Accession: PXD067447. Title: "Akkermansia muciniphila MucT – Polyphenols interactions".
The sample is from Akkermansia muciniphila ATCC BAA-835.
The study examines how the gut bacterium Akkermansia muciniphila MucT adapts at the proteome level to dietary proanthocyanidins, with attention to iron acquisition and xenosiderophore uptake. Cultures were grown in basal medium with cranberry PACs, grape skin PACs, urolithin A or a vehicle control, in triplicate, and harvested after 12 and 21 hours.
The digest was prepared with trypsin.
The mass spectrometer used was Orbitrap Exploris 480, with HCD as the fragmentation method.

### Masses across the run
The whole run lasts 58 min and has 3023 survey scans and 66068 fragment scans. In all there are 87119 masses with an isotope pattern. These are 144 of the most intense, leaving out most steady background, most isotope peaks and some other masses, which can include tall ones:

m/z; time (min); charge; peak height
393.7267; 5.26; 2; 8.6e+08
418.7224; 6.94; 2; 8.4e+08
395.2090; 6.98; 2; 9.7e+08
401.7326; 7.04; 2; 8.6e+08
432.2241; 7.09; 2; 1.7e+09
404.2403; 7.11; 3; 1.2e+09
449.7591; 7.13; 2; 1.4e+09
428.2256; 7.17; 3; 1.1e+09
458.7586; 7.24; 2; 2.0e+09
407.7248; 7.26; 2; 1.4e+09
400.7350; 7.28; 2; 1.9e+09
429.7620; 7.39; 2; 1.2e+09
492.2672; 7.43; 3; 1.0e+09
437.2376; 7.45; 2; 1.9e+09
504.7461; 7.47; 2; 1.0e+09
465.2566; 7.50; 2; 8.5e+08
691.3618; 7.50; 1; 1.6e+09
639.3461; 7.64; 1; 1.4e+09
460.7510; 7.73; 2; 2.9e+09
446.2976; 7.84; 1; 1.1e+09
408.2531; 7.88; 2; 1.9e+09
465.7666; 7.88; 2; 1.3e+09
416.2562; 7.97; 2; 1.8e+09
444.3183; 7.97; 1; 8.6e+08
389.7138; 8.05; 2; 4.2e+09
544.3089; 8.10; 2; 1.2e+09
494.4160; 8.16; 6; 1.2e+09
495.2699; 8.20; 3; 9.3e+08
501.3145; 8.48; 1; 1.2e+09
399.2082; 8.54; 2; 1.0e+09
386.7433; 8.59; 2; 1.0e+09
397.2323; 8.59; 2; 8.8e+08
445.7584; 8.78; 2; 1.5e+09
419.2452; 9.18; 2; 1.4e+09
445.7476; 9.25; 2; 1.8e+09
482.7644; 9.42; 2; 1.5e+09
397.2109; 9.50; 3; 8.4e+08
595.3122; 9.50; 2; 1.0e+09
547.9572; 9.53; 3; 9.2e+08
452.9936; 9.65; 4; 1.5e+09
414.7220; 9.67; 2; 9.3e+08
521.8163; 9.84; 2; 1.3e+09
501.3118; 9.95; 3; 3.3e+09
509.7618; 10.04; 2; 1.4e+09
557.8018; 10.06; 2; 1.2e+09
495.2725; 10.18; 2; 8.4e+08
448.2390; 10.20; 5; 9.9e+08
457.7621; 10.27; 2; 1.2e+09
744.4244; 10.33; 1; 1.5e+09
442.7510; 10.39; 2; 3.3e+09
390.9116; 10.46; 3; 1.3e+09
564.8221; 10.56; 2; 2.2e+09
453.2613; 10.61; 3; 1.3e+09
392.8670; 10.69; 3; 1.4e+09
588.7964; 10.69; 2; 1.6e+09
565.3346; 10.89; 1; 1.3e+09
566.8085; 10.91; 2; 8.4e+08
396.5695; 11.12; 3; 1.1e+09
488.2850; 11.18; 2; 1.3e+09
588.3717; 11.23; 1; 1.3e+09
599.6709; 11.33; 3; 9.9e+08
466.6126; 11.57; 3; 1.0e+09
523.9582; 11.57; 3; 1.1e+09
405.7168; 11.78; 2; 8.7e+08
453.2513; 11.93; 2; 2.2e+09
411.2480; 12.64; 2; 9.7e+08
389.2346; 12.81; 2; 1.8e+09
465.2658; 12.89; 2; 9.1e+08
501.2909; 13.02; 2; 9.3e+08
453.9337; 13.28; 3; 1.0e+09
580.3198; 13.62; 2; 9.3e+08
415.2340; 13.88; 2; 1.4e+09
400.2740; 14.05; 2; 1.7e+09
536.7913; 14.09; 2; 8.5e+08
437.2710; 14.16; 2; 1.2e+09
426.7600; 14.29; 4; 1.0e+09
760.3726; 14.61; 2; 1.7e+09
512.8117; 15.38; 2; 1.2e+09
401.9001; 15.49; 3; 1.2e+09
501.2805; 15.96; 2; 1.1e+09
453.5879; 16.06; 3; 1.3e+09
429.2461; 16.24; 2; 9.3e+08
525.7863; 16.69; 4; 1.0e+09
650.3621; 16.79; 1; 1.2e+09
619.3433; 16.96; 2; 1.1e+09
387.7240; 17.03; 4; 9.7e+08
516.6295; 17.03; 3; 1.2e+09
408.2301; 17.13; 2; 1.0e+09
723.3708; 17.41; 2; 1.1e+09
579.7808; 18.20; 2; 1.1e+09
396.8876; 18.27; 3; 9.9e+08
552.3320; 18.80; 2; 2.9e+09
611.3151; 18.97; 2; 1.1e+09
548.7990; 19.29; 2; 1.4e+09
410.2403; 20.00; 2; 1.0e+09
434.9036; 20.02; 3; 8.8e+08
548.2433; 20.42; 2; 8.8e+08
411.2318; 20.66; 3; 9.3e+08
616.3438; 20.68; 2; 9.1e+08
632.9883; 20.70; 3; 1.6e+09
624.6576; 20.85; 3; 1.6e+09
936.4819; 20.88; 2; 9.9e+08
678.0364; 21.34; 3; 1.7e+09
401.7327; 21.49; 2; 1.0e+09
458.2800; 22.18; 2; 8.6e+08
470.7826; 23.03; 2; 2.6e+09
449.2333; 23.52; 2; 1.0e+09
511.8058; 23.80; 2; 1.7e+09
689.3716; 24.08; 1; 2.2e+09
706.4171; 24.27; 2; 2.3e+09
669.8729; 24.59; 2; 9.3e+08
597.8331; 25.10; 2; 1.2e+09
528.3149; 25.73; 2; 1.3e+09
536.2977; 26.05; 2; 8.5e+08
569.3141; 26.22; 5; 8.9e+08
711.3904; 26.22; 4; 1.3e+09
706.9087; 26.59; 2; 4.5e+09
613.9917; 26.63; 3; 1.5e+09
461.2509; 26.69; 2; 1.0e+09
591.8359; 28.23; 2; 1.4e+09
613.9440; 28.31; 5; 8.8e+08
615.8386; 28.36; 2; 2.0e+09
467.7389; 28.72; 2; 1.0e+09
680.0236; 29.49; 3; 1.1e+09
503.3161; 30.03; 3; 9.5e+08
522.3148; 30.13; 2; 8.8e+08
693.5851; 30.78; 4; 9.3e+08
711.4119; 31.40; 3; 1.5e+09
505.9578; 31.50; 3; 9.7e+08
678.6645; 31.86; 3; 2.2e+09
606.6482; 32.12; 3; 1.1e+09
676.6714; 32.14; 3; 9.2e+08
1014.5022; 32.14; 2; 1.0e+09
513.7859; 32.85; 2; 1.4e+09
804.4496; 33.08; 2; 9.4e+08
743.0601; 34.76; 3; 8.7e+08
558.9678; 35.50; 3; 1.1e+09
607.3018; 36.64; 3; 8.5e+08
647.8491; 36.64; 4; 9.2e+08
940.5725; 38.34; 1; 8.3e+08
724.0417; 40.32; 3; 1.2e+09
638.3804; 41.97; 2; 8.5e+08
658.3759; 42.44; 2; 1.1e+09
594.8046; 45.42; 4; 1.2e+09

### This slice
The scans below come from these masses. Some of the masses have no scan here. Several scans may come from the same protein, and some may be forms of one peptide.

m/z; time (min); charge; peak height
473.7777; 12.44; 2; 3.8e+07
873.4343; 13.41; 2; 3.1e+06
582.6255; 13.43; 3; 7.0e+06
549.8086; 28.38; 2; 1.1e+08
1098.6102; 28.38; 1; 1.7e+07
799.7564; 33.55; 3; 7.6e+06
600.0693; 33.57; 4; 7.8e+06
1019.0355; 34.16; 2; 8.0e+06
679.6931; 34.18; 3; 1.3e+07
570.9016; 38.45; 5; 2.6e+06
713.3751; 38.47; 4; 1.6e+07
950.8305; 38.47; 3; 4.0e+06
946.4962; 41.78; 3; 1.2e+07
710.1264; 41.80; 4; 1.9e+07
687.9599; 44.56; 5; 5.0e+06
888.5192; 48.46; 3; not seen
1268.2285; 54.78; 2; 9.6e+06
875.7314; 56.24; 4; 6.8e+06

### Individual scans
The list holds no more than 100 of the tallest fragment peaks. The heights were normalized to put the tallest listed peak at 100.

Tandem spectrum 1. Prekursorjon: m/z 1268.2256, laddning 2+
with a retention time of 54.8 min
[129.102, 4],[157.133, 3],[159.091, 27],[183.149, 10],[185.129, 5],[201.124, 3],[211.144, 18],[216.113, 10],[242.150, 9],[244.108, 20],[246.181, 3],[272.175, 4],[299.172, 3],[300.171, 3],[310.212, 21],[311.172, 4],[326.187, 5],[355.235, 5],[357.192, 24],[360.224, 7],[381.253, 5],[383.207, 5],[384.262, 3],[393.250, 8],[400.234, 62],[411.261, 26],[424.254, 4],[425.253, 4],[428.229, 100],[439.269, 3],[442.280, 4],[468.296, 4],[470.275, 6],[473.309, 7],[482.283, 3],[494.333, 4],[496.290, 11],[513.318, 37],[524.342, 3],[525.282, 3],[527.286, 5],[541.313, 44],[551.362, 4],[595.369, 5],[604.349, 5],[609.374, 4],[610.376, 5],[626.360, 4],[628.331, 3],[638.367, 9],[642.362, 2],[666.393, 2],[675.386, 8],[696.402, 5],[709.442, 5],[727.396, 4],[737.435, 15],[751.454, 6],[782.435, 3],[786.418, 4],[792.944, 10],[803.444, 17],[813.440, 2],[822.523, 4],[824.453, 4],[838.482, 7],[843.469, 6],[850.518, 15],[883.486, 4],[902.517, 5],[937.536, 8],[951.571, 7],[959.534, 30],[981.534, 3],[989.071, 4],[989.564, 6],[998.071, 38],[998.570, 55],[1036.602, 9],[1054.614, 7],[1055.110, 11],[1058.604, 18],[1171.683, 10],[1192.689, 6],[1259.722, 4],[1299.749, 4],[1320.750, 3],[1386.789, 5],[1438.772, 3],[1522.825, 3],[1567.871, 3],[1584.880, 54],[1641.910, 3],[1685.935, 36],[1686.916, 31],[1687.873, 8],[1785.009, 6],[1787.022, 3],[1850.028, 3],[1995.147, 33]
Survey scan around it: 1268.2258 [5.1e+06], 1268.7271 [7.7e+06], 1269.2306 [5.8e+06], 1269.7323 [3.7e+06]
Peptide candidates: {"ALGWIPLVTPTSQIVGVQAMLNVK": "99%"}
Source protein: Methylmalonyl-CoA carboxytransferase (Amuc_2034, B2UP73)
Ions assigned:
428.23	b4
400.23	a4
998.57	y19²⁺+i
1584.88	y15
541.31	b5
998.07	y19²⁺
513.32	a5
1685.94	y16
1995.15	y19
959.53	y9
159.09	Imm-W
411.26	internal PLVT
357.19	internal LGW
310.21	internal PLV
244.11	internal GW
211.14	internal IP
1058.60	y10
803.44	y7
850.52	b8
1055.11	y20²⁺+i
792.94	y15²⁺
1171.68	y11
183.15	internal IP-CO
216.11	internal GW-CO
638.37	b6
242.15	b3
675.39	y6
473.31	y4
951.57	b9
360.22	y3
1054.61	y20²⁺
1785.01	y17
751.45	b7
989.56	y19-NH3²⁺
470.28	internal LGWI
843.47	y16²⁺
604.35	y5
1386.79	y13
902.52	y8
185.13	b2
610.38	a6
527.29	internal PTSQI
822.52	a8
1299.75	y12
786.42	y7-NH3
1259.72	precursor-NH3²⁺
129.10	y1-H2O
989.07	y19-H2O²⁺
272.18	internal WI-CO
299.17	internal VQA
246.18	y2
300.17	internal WI
201.12	internal VT
157.13	a2

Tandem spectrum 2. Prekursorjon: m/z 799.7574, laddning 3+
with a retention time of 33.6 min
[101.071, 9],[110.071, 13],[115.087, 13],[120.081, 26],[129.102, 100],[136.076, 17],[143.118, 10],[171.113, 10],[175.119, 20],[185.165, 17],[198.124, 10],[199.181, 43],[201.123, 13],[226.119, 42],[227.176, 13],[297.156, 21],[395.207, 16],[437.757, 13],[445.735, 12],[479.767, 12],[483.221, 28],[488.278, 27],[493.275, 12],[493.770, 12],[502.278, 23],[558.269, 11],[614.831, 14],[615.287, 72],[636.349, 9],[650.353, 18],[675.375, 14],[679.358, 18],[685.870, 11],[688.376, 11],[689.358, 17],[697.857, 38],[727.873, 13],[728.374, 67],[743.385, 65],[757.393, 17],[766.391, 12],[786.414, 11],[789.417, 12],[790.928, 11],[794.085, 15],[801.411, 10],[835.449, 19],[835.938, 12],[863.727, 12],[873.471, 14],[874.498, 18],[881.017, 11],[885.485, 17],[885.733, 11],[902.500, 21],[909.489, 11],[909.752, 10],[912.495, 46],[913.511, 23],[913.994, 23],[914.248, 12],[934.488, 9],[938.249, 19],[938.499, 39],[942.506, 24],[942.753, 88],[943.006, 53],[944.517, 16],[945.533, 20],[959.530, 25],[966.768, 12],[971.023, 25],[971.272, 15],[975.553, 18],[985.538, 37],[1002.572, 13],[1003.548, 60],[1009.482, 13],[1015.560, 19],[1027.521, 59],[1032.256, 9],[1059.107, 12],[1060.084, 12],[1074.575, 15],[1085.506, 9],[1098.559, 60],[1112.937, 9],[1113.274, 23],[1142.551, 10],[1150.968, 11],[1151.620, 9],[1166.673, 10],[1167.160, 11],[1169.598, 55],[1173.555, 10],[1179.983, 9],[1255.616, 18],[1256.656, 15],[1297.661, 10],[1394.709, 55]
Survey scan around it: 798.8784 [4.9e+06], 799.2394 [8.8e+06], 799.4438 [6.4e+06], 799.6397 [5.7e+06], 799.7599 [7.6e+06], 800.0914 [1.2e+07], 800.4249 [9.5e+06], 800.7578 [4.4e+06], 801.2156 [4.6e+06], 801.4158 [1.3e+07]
Peptide candidates: {"FGRWKNITPQAADIALGYYGR": "99%"}
Source protein: Methylmalonyl-CoA carboxytransferase (Amuc_2034, B2UP73)
Ions assigned:
615.29	y5
728.37	y6
743.39	b13²⁺
1003.55	b8
1098.56	y10
1027.52	y9
1394.71	y13
1169.60	y11
912.50	y8
226.12	internal PQ
697.86	y13²⁺
985.54	b8-H2O
483.22	internal PQAAD
120.08	Imm-F
502.28	b8²⁺
902.50	b7
297.16	internal PQA
175.12	y1
835.45	b15²⁺
650.35	b11²⁺
975.55	a8
136.08	Imm-Y
395.21	y3
794.09	precursor-NH3³⁺
614.83	b10²⁺
675.38	b5
789.42	b6
493.28	b8-H2O²⁺
558.27	y4
685.87	b12²⁺
790.93	b14-H2O²⁺
143.12	internal LG-CO
1297.66	y12
198.12	internal PQ-CO
171.11	internal LG
101.07	Imm-Q

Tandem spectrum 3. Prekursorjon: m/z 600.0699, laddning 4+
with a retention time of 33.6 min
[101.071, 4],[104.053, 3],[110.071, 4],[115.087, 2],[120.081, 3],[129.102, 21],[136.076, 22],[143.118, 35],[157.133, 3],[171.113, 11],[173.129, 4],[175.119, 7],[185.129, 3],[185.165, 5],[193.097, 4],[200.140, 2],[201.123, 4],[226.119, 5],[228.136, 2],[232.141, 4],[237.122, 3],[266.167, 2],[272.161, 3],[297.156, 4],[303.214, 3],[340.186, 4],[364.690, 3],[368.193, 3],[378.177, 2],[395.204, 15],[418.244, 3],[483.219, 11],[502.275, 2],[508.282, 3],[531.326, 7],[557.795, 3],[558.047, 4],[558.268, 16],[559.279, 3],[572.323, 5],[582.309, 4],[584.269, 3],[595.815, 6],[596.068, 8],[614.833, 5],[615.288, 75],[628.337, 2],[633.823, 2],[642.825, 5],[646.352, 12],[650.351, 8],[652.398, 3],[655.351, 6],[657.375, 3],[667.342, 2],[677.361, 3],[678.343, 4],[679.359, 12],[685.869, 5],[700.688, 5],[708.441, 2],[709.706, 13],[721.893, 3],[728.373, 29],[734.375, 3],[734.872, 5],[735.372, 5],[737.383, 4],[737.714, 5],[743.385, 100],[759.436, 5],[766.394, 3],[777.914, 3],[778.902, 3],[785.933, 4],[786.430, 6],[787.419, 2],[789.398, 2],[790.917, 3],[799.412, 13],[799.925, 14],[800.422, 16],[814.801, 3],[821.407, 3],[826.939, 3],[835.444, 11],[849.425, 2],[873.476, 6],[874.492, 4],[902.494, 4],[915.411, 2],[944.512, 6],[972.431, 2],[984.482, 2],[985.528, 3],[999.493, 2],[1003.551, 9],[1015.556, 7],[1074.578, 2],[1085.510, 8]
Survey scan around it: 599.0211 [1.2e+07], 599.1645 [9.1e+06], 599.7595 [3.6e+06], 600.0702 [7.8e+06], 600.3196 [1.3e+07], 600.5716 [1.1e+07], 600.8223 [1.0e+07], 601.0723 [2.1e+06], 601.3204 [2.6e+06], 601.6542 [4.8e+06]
Same neutral mass as scan 2, in a different charge state and at about the same time. The peaks in common include that scan's b12²⁺, b13²⁺, b15²⁺, y1, y3, y4, y5 and y6.
Peptide candidates: {"FGRWKNITPQAADIALGYYGR": "99%"}
Source protein: Methylmalonyl-CoA carboxytransferase (Amuc_2034, B2UP73)
Ions assigned:
743.39	b13²⁺
615.29	y5
143.12	internal LG-CO
728.37	y6
136.08	Imm-Y
558.27	y4
800.42	b14²⁺+i
395.20	y3
799.93	b14²⁺
799.41	y7
171.11	internal LG
835.44	b15²⁺
483.22	internal PQAAD
1003.55	b8
650.35	b11²⁺
596.07	precursor-NH3⁴⁺+i
175.12	y1
595.82	precursor-NH3⁴⁺
226.12	internal PQ
735.37	b13-NH3²⁺+i
614.83	b10²⁺
685.87	b12²⁺
734.87	b13-NH3²⁺
297.16	internal PQA
232.14	y2
902.49	b7
101.07	Imm-Q
120.08	Imm-F
157.13	internal IA-CO
985.53	b8-H2O
368.19	internal PQAA
734.38	b13-H2O²⁺
826.94	b15-NH3²⁺
790.92	b14-H2O²⁺
677.36	b12-NH3²⁺
185.13	internal IA
364.69	y6²⁺
378.18	y3-NH3
228.14	internal NI
200.14	internal NI-CO
502.28	b8²⁺

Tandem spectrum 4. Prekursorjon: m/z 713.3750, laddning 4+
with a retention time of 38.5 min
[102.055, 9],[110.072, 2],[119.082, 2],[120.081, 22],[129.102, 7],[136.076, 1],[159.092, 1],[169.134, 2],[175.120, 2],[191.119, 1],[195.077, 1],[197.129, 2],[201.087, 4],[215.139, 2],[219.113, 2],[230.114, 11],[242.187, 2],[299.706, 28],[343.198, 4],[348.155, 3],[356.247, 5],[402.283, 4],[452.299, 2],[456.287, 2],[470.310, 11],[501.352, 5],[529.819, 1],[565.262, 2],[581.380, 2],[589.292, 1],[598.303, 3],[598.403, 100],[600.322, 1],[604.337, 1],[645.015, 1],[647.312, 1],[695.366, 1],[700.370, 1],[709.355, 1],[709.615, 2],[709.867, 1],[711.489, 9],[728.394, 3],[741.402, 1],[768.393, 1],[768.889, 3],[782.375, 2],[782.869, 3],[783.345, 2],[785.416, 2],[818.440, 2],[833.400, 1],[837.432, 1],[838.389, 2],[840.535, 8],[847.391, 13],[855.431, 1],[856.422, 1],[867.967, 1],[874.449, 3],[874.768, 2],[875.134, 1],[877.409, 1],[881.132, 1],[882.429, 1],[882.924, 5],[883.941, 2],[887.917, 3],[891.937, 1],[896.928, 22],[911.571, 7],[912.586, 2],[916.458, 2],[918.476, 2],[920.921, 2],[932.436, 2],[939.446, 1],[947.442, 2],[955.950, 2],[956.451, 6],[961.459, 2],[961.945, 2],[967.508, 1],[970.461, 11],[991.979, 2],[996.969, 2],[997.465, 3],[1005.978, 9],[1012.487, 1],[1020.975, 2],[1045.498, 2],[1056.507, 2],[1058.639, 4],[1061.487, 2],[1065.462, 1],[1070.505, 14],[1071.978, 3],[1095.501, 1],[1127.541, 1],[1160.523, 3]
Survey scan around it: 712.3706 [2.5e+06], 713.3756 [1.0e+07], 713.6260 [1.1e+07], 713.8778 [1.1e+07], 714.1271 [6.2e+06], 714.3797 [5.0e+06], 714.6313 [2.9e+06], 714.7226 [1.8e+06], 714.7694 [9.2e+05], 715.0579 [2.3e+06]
Peptide candidates: {"TQLKEQGMEDKFEEVFAEIPVVRK": "99%"}
Source protein: Methylmalonyl-CoA carboxytransferase (Amuc_2034, B2UP73)
Ions assigned:
598.40	y5
299.71	y5²⁺
120.08	Imm-F
896.93	b15²⁺
1070.51	b18²⁺
847.39	b14²⁺
970.46	b16²⁺
230.11	b2
1005.98	b17²⁺
102.06	Imm-E
711.49	y6
840.54	y7
129.10	y1-H2O
911.57	y8
501.35	y4
356.25	y6²⁺
343.20	b3
201.09	internal AE
1058.64	y9
402.28	y3
1160.52	b10
348.16	internal FAE
728.39	b6
997.47	b17-NH3²⁺
887.92	b15-H2O²⁺
782.87	b13²⁺
916.46	b8
996.97	b17-H2O²⁺
219.11	internal FA
1061.49	b18-H2O²⁺
961.46	b16-H2O²⁺
961.95	b16-NH3²⁺
581.38	y5-NH3
452.30	internal PVVR
1045.50	b9
785.42	b7
169.13	internal PV-CO
565.26	b14³⁺
838.39	b14-H2O²⁺
197.13	internal PV
456.29	y8²⁺
242.19	internal LK
529.82	y9²⁺
191.12	internal FA-CO
647.31	b16³⁺
768.39	b7-NH3

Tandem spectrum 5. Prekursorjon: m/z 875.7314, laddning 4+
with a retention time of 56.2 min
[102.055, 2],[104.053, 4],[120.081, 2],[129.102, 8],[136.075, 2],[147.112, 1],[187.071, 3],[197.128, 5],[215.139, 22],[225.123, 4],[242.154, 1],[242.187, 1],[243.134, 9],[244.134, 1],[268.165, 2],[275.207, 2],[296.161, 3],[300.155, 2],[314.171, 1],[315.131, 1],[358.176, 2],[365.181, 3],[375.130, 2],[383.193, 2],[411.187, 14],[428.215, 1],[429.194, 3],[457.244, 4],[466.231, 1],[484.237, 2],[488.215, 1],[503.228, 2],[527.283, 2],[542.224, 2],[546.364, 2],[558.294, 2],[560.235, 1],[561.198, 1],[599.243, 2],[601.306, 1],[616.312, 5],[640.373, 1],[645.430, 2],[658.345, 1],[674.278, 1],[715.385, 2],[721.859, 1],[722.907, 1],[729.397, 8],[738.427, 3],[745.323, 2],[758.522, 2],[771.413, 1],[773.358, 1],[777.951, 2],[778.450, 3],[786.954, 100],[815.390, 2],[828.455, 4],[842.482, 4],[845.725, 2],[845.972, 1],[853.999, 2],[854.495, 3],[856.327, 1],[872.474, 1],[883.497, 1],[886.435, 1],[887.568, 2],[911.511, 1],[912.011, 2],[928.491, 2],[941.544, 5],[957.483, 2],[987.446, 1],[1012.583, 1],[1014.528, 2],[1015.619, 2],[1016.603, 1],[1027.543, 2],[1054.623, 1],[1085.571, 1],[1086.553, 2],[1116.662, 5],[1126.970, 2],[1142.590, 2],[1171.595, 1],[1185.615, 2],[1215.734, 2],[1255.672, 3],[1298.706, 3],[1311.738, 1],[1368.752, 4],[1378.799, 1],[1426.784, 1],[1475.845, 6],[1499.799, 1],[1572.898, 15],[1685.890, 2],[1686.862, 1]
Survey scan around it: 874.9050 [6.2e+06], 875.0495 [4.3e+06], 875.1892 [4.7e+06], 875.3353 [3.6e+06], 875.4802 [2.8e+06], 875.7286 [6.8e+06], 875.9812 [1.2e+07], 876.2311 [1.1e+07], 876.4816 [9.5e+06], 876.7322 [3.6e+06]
Peptide candidates: {"ELADMGADAIVIKDMAGLIPPYVTQELVSALKK": "99%"}
Source protein: Methylmalonyl-CoA carboxytransferase (Amuc_2034, B2UP73)
Ions assigned:
786.95	y14²⁺
215.14	a2
1572.90	y14
411.19	b4-H2O
243.13	b2
129.10	y1-H2O
1475.85	y13
1116.66	y10
225.12	b2-H2O
457.24	internal PPYV
104.05	Imm-M
738.43	y13²⁺
429.19	b4
778.45	y14-NH3²⁺
296.16	b3-H2O
187.07	internal AD
777.95	y14-H2O²⁺
358.18	internal PPY
275.21	y2
599.24	b6-H2O
136.08	Imm-Y
546.36	y5
1215.73	y11
558.29	internal PPYVT
102.06	a1
758.52	y7
887.57	y8
375.13	internal ADMG
645.43	y6
1015.62	y9
300.16	internal LAD
542.22	b5-H2O
147.11	y1
314.17	b3
560.24	b5
1378.80	y12
987.45	b10
315.13	internal GADA
721.86	b14²⁺
242.19	internal IK

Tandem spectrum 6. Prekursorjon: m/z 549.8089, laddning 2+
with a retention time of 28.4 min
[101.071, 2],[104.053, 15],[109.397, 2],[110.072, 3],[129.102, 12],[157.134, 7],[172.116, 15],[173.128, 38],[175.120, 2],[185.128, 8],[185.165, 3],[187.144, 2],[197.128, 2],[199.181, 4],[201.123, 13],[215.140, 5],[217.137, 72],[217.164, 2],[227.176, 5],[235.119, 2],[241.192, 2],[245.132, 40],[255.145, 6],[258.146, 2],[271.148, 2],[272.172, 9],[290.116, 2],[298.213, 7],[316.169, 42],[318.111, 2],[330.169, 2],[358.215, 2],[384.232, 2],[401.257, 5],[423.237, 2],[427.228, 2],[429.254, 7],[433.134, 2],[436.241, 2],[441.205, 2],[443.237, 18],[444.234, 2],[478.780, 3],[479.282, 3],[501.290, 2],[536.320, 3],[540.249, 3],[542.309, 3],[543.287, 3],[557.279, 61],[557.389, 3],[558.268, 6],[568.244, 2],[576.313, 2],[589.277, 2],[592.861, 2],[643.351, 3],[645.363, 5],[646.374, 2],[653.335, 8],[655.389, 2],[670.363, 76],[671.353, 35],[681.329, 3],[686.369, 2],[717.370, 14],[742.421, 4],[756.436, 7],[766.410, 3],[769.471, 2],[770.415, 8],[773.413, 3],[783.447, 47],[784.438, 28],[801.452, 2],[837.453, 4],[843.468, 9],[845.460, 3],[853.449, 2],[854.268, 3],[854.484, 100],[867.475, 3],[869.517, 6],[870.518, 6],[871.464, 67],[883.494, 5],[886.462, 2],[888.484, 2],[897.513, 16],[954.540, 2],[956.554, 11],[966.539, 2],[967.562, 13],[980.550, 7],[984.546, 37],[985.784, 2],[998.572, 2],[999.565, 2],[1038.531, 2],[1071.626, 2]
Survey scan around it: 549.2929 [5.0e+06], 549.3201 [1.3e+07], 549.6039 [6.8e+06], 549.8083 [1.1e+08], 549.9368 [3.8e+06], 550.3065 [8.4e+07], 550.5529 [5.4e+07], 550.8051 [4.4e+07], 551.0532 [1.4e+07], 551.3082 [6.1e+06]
Peptide candidates: {"MLALLNGNPR": "99%"}
Source protein: Methylmalonyl-CoA carboxytransferase (Amuc_2034, B2UP73)
Ions assigned:
854.48	y8
670.36	y6
217.14	a2
557.28	y5
783.45	y7
316.17	b3
245.13	b2
443.24	y4
104.05	Imm-M
967.56	y9
272.17	y2
185.13	internal LA
653.34	y6-NH3
157.13	internal LA-CO
429.25	b4
298.21	internal LAL
255.15	y2-NH3
227.18	internal LL
401.26	a4
837.45	y8-NH3
199.18	internal LL-CO
540.25	y5-NH3
175.12	y1

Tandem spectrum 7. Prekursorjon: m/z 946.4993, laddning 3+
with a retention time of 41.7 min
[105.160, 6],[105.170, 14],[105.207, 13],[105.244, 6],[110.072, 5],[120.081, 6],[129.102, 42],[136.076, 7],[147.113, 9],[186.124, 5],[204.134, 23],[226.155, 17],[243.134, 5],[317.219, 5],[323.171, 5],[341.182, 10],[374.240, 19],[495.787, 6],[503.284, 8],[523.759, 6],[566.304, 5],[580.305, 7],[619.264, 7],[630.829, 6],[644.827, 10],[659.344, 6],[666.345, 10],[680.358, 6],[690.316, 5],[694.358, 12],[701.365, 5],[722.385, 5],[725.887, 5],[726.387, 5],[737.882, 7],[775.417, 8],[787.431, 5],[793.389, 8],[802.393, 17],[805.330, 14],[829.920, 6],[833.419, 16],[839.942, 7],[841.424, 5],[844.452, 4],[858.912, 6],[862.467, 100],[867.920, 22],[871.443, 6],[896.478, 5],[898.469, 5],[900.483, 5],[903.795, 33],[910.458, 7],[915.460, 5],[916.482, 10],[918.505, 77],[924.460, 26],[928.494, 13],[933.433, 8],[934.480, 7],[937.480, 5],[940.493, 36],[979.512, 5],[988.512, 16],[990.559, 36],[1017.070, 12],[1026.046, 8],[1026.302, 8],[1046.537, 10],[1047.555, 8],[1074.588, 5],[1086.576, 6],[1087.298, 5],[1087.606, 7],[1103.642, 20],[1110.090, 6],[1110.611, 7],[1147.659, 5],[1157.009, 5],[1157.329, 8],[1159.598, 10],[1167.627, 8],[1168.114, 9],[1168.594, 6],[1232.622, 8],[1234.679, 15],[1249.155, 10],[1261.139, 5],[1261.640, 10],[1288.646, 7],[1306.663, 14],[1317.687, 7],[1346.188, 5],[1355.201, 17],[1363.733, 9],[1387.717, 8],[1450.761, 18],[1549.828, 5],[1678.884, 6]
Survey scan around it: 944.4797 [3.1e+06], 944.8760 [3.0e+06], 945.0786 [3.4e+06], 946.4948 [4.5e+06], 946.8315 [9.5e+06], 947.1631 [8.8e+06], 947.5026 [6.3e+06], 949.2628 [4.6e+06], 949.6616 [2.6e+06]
Peptide candidates: {"KPDYDADKLIEVSEMLKPVYEGLGK": "99%"}
Source protein: Methylmalonyl-CoA carboxytransferase (Amuc_2034, B2UP73)
Ions assigned:
862.47	y8
129.10	y1-H2O
990.56	y9
940.49	precursor-H2O³⁺
903.80	y24³⁺
924.46	b16²⁺
204.13	y2
867.92	b15²⁺
1103.64	y10
374.24	y4
1450.76	y13
802.39	b14²⁺
1355.20	y24²⁺
226.16	b2
988.51	b17²⁺
1234.68	y11
1306.66	y23²⁺
805.33	b7
694.36	b12²⁺
1017.07	y18²⁺
1261.64	b22²⁺+i
341.18	b3
1249.16	y22²⁺
1159.60	b10
666.35	y6
644.83	b11²⁺
1168.11	b20²⁺
1363.73	y12
147.11	y1
1232.62	b21²⁺
933.43	b8
1167.63	y21²⁺
775.42	y14²⁺
1387.72	b12
793.39	b14-H2O²⁺
503.28	y5
1317.69	b23²⁺
136.08	Imm-Y
839.94	y15²⁺
1288.65	b11
619.26	b5
737.88	b13²⁺
580.31	b10²⁺
858.91	b15-H2O²⁺
523.76	b9²⁺
495.79	y9²⁺
1110.09	y20²⁺
659.34	internal PVYEGL
871.44	y23³⁺
1086.58	b19²⁺
1678.88	y15
896.48	y16²⁺
915.46	b16-H2O²⁺
979.51	b17-H2O²⁺
317.22	y3
1346.19	b24²⁺
726.39	y13²⁺+i
1074.59	y19²⁺
323.17	b3-H2O
186.12	y2-H2O
1549.83	y14
725.89	y13²⁺
1261.14	b22²⁺
243.13	internal IE
690.32	b6
844.45	y8-H2O

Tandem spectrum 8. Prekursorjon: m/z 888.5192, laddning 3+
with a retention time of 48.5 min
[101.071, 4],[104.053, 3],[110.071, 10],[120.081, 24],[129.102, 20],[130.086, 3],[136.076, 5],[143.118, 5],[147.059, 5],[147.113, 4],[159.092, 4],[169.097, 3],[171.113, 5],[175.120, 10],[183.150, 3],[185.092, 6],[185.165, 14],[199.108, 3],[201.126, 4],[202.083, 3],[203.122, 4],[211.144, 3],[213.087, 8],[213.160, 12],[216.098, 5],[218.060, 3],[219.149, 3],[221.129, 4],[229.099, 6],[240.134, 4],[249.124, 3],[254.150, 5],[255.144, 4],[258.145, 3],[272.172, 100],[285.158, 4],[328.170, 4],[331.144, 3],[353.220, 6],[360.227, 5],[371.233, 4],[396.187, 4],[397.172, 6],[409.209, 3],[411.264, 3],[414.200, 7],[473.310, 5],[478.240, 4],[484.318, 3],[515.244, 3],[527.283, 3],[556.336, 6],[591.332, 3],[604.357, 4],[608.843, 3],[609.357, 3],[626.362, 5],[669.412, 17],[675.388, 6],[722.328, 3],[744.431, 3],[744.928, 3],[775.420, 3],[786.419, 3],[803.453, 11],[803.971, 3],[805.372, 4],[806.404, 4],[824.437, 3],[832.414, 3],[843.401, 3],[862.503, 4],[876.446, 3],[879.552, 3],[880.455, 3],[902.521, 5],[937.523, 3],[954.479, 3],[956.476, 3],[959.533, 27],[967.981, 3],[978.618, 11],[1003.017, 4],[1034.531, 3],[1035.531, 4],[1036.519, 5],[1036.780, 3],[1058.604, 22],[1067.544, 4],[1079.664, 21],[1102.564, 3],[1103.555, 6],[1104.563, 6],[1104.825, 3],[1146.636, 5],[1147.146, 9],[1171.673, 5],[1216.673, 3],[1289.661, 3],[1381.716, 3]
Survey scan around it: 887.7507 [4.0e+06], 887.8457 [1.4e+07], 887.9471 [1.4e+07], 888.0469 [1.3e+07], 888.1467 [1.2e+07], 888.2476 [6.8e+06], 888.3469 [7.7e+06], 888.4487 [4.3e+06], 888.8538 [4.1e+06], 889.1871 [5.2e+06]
Against scan 1, this peptide measures about 128.10 Da heavier. Shared peaks include scan 1's y4, y5, y6, y7, y8, y9, y10 and y11. Shifted by that mass: scan 1's b4 to 556.34 (b5 here), b5 to 669.41 (b6 here), b7 to 879.55 (b8 here), b8 to 978.62 (b9 here), b9 to 1079.66 (b10 here).
Peptide candidates: {"KALGWIPLVTPTSQIVGVQAMLNVK": "99%"}
Source protein: Methylmalonyl-CoA carboxytransferase (Amuc_2034, B2UP73)
Ions assigned:
959.53	y9
1058.60	y10
1079.66	b10
129.10	y1-H2O
669.41	b6
803.45	y7
978.62	b9
414.20	internal PTSQ
675.39	y6
556.34	b5
353.22	b4-NH3
902.52	y8
1171.67	y11
473.31	y4
360.23	y3
101.07	Imm-Q
285.16	internal GVQ
604.36	y5
147.11	y1
159.09	Imm-W
744.93	y14²⁺+i
527.28	internal PTSQI
879.55	b8
331.14	internal QAM
786.42	y7-NH3
744.43	y14²⁺
130.09	y1-NH3
104.05	Imm-M
411.26	internal PLVT

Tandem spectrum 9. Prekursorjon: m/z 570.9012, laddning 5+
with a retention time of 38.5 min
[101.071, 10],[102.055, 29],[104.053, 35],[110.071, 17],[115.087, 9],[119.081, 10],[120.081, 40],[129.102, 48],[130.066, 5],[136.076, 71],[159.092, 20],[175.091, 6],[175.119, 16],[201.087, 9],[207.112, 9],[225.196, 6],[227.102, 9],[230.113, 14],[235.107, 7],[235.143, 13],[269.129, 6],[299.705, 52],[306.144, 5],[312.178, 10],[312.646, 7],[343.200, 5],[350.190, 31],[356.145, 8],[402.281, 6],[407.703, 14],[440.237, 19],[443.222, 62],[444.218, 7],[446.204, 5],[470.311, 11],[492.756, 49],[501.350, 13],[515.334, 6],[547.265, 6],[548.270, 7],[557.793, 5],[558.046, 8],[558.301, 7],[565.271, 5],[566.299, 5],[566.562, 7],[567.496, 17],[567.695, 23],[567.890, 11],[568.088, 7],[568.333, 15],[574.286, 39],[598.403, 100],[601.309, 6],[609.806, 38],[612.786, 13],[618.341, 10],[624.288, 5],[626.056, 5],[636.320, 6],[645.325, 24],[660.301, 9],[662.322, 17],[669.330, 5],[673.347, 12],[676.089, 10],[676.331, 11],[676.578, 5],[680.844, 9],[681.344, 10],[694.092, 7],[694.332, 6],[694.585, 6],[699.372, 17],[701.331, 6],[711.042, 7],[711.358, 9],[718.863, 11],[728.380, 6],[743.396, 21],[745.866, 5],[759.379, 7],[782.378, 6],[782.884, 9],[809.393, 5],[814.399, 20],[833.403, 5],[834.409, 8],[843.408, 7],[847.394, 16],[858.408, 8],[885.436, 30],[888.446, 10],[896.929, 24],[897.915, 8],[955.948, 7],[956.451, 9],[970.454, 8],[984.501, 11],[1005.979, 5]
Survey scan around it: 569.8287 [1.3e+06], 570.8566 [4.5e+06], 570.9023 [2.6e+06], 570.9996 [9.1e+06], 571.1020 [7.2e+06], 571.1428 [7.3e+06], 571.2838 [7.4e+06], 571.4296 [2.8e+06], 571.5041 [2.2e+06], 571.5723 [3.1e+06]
The same neutral mass as scan 4, in a different charge state and at about the same time. Shared peaks include that scan's b14³⁺, b15²⁺, b16²⁺, b17²⁺, y3, y4, y5 and y5²⁺.
Peptide candidates: {"TQLKEQGMEDKFEEVFAEIPVVRK": "90%"}
Source protein: Methylmalonyl-CoA carboxytransferase (Amuc_2034, B2UP73)
Ions assigned:
598.40	y5
443.22	internal KEQG
299.71	y5²⁺
129.10	y1-H2O
120.08	Imm-F
104.05	Imm-M
102.06	Imm-E
896.93	b15²⁺
567.70	precursor-NH3⁵⁺+i
567.50	precursor-NH3⁵⁺
847.39	b14²⁺
230.11	b2
501.35	y4
101.07	Imm-Q
782.88	b13²⁺
711.36	b6-NH3
970.45	b16²⁺
402.28	y3
728.38	b6
565.27	b14³⁺
1005.98	b17²⁺
343.20	b3

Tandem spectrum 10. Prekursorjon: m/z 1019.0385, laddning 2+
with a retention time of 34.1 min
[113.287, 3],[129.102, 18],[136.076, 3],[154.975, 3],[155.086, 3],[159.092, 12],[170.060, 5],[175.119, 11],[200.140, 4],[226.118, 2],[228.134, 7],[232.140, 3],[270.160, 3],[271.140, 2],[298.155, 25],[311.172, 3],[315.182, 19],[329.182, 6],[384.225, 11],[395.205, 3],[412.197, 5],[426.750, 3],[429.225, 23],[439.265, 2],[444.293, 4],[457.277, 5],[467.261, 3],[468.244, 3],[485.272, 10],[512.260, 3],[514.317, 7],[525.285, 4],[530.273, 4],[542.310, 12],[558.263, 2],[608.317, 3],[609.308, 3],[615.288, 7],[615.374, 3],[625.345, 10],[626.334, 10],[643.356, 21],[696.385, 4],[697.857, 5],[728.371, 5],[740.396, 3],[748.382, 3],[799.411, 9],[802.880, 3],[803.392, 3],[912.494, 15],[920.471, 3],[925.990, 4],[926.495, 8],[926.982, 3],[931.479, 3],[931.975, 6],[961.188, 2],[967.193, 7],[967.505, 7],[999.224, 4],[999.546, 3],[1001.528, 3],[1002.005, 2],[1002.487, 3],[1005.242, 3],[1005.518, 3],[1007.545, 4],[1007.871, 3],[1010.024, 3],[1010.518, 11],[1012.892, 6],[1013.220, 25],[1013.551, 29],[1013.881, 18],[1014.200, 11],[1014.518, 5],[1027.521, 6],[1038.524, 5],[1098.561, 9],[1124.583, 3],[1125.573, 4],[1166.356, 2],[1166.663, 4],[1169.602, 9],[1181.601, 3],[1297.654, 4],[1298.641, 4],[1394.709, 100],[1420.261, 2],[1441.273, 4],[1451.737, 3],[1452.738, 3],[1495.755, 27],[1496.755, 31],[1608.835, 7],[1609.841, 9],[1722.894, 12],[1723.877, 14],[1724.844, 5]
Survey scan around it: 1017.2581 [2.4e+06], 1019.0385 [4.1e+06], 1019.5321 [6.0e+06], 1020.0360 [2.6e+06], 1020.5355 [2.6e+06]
Relative to scan 2, this peptide measures about 360.19 Da lighter. Recurring here: that scan's y6, y8, y9, y10, y11, y12, y13 and y13²⁺. Shifted by that mass: scan 2's b5 to 315.18 (b2 here), b6 to 429.23 (b3 here), b7 to 542.31 (b4 here), b8 to 643.36 (b5 here).
Peptide candidates: {"WKNITPQAADIALGYYGR": "99%"}
Source protein: Methylmalonyl-CoA carboxytransferase (Amuc_2034, B2UP73)
Ions assigned:
1394.71	y13
1496.76	y14+i
1495.76	y14
298.16	b2-NH3
429.23	b3
643.36	b5
315.18	b2
912.49	y8
159.09	Imm-W
542.31	b4
1722.89	y16
1010.52	precursor-NH3²⁺
175.12	y1
626.33	b5-NH3
625.35	b5-H2O
1169.60	y11
799.41	y7
1098.56	y10
1609.84	y15+i
926.50	y17²⁺+i
228.13	internal NI
514.32	a4
1608.84	y15
615.29	y5
329.18	internal NIT
1027.52	y9
931.98	b17²⁺
728.37	y6
457.28	internal KNIT
697.86	y13²⁺
412.20	b3-NH3
200.14	internal NI-CO
525.29	b4-NH3
925.99	y17²⁺
1297.65	y12
1125.57	b10
1010.02	precursor-H2O²⁺
395.21	y3
232.14	y2
748.38	y14²⁺
136.08	Imm-Y
311.17	internal NIT-H2O
226.12	internal PQ
558.26	y4
271.14	internal QAA

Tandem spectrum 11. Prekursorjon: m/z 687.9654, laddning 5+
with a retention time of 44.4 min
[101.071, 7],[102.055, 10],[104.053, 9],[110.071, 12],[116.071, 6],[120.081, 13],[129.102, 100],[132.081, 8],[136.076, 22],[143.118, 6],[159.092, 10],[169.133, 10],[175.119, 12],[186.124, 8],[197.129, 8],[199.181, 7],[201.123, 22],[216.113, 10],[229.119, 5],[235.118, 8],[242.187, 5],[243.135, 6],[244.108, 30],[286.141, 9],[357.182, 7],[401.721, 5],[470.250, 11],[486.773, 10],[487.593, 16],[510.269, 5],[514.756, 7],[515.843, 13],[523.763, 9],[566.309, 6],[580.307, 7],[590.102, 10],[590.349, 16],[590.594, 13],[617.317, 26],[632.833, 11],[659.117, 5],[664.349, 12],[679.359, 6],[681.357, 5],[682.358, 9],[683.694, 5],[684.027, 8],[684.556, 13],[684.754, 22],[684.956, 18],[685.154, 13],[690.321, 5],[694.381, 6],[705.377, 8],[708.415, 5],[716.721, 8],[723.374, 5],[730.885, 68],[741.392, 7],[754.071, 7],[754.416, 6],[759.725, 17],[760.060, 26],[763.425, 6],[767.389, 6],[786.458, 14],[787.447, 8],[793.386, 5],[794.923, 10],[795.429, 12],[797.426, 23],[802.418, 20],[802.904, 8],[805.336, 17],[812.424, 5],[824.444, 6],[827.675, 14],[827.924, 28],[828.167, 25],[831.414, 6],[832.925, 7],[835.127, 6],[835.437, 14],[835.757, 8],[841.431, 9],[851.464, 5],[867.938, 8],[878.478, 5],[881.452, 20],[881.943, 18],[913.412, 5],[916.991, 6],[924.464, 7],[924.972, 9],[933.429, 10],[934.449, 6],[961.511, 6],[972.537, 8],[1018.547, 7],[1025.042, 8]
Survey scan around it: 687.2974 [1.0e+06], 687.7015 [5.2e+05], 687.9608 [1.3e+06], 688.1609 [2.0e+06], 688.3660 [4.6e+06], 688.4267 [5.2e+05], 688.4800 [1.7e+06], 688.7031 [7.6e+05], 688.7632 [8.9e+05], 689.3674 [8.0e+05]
Against scan 7, the neutral mass is about 598.31 Da heavier. Recurring here: that scan's b6, b7, b8, b9²⁺, b10²⁺ and b16²⁺. Moved by the same mass, divided by the ion's charge: that scan's y4 to 972.54 (y9 here), y13²⁺ to 1025.04 (y18²⁺ here).
Peptide candidates: {"KPDYDADKLIEVSEMLKPVYEGLGKFASHR": "90%"}
Source protein: Methylmalonyl-CoA carboxytransferase (Amuc_2034, B2UP73)
Ions assigned:
730.89	y13²⁺
760.06	y20³⁺+i
617.32	y5
797.43	y21³⁺
684.75	precursor-NH3⁵⁺+i
136.08	Imm-Y
802.42	y7
684.96	precursor-NH3⁵⁺+2i
805.34	b7
759.73	y20³⁺
487.59	y13³⁺
685.15	precursor-NH3⁵⁺+3i
120.08	Imm-F
684.56	precursor-NH3⁵⁺
795.43	y14²⁺+i
110.07	Imm-H
175.12	y1
632.83	y11²⁺
470.25	y4
486.77	y9²⁺
794.92	y14²⁺
102.06	Imm-E
933.43	b8
682.36	y12²⁺
104.05	Imm-M
924.97	b16²⁺+i
523.76	b9²⁺
1025.04	y18²⁺
716.72	y19³⁺
972.54	y9
684.03	y18³⁺+i
580.31	b10²⁺
514.76	b9-H2O²⁺
924.46	b16²⁺
835.13	y22³⁺
916.99	y16²⁺
690.32	b6
683.69	y18³⁺
851.46	y15²⁺
401.72	y7²⁺
793.39	b14-H2O²⁺

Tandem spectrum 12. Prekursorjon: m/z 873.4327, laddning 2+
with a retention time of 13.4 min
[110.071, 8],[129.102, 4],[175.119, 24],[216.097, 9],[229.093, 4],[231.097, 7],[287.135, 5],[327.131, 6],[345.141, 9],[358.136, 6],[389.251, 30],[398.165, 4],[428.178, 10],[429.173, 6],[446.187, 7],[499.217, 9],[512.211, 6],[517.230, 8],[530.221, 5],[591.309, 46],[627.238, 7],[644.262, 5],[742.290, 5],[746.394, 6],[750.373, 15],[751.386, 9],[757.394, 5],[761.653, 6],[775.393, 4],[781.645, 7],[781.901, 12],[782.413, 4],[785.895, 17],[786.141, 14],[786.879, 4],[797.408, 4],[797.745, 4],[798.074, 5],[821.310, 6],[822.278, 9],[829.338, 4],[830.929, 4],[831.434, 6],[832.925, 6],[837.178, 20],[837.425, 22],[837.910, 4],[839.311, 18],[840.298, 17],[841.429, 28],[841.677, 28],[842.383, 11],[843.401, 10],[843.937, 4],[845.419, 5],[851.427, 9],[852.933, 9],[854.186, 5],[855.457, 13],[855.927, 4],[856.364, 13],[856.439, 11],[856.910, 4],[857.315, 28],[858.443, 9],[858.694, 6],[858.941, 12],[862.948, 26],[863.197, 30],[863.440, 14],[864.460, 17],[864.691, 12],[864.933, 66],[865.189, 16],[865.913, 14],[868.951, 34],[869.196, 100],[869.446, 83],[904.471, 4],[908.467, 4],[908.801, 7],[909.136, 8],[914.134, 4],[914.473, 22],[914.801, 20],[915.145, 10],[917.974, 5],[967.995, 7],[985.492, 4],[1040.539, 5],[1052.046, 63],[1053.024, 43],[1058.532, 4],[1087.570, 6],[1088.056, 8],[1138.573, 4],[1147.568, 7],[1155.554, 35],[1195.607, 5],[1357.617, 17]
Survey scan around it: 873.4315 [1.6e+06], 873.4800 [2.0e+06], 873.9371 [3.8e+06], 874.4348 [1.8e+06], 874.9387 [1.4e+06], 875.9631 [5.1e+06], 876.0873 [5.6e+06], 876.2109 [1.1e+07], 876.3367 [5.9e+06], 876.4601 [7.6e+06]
Peptide candidates: {"FASHRNEVVDSDTLR": "90%"}
Source protein: Methylmalonyl-CoA carboxytransferase (Amuc_2034, B2UP73)
Ions assigned:
864.93	precursor-NH3²⁺
591.31	y5
1155.55	b10
389.25	y3
175.12	y1
1357.62	b12
842.38	b7
110.07	Imm-H
1147.57	y10
1040.54	b9
904.47	y8

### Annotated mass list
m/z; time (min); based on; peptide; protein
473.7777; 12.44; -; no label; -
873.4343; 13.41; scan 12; FASHRNEVVDSDTLR; Methylmalonyl-CoA carboxytransferase (B2UP73)
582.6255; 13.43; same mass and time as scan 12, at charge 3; FASHRNEVVDSDTLR; Methylmalonyl-CoA carboxytransferase (B2UP73)
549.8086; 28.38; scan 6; MLALLNGNPR; Methylmalonyl-CoA carboxytransferase (B2UP73)
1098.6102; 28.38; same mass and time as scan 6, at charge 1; MLALLNGNPR; Methylmalonyl-CoA carboxytransferase (B2UP73)
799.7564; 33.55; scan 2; FGRWKNITPQAADIALGYYGR; Methylmalonyl-CoA carboxytransferase (B2UP73)
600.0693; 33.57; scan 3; FGRWKNITPQAADIALGYYGR; Methylmalonyl-CoA carboxytransferase (B2UP73)
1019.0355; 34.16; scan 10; WKNITPQAADIALGYYGR; Methylmalonyl-CoA carboxytransferase (B2UP73)
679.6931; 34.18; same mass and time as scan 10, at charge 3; WKNITPQAADIALGYYGR; Methylmalonyl-CoA carboxytransferase (B2UP73)
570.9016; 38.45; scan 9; TQLKEQGMEDKFEEVFAEIPVVRK; Methylmalonyl-CoA carboxytransferase (B2UP73)
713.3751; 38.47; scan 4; TQLKEQGMEDKFEEVFAEIPVVRK; Methylmalonyl-CoA carboxytransferase (B2UP73)
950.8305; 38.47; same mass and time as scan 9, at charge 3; TQLKEQGMEDKFEEVFAEIPVVRK; Methylmalonyl-CoA carboxytransferase (B2UP73)
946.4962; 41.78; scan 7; KPDYDADKLIEVSEMLKPVYEGLGK; Methylmalonyl-CoA carboxytransferase (B2UP73)
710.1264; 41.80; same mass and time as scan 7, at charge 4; KPDYDADKLIEVSEMLKPVYEGLGK; Methylmalonyl-CoA carboxytransferase (B2UP73)
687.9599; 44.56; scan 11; KPDYDADKLIEVSEMLKPVYEGLGKFASHR; Methylmalonyl-CoA carboxytransferase (B2UP73)
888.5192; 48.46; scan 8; KALGWIPLVTPTSQIVGVQAMLNVK; Methylmalonyl-CoA carboxytransferase (B2UP73)
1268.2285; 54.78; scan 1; ALGWIPLVTPTSQIVGVQAMLNVK; Methylmalonyl-CoA carboxytransferase (B2UP73)
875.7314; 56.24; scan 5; ELADMGADAIVIKDMAGLIPPYVTQELVSALKK; Methylmalonyl-CoA carboxytransferase (B2UP73)

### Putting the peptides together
- Scans 1, 2, 3, 4, 5, 6, 7, 8, 9, 10, 11 and 12: 10 peptides of Methylmalonyl-CoA carboxytransferase (Amuc_2034, B2UP73). These scans cover residues 162-194, 245-294 and 307-375 of its 507 residues.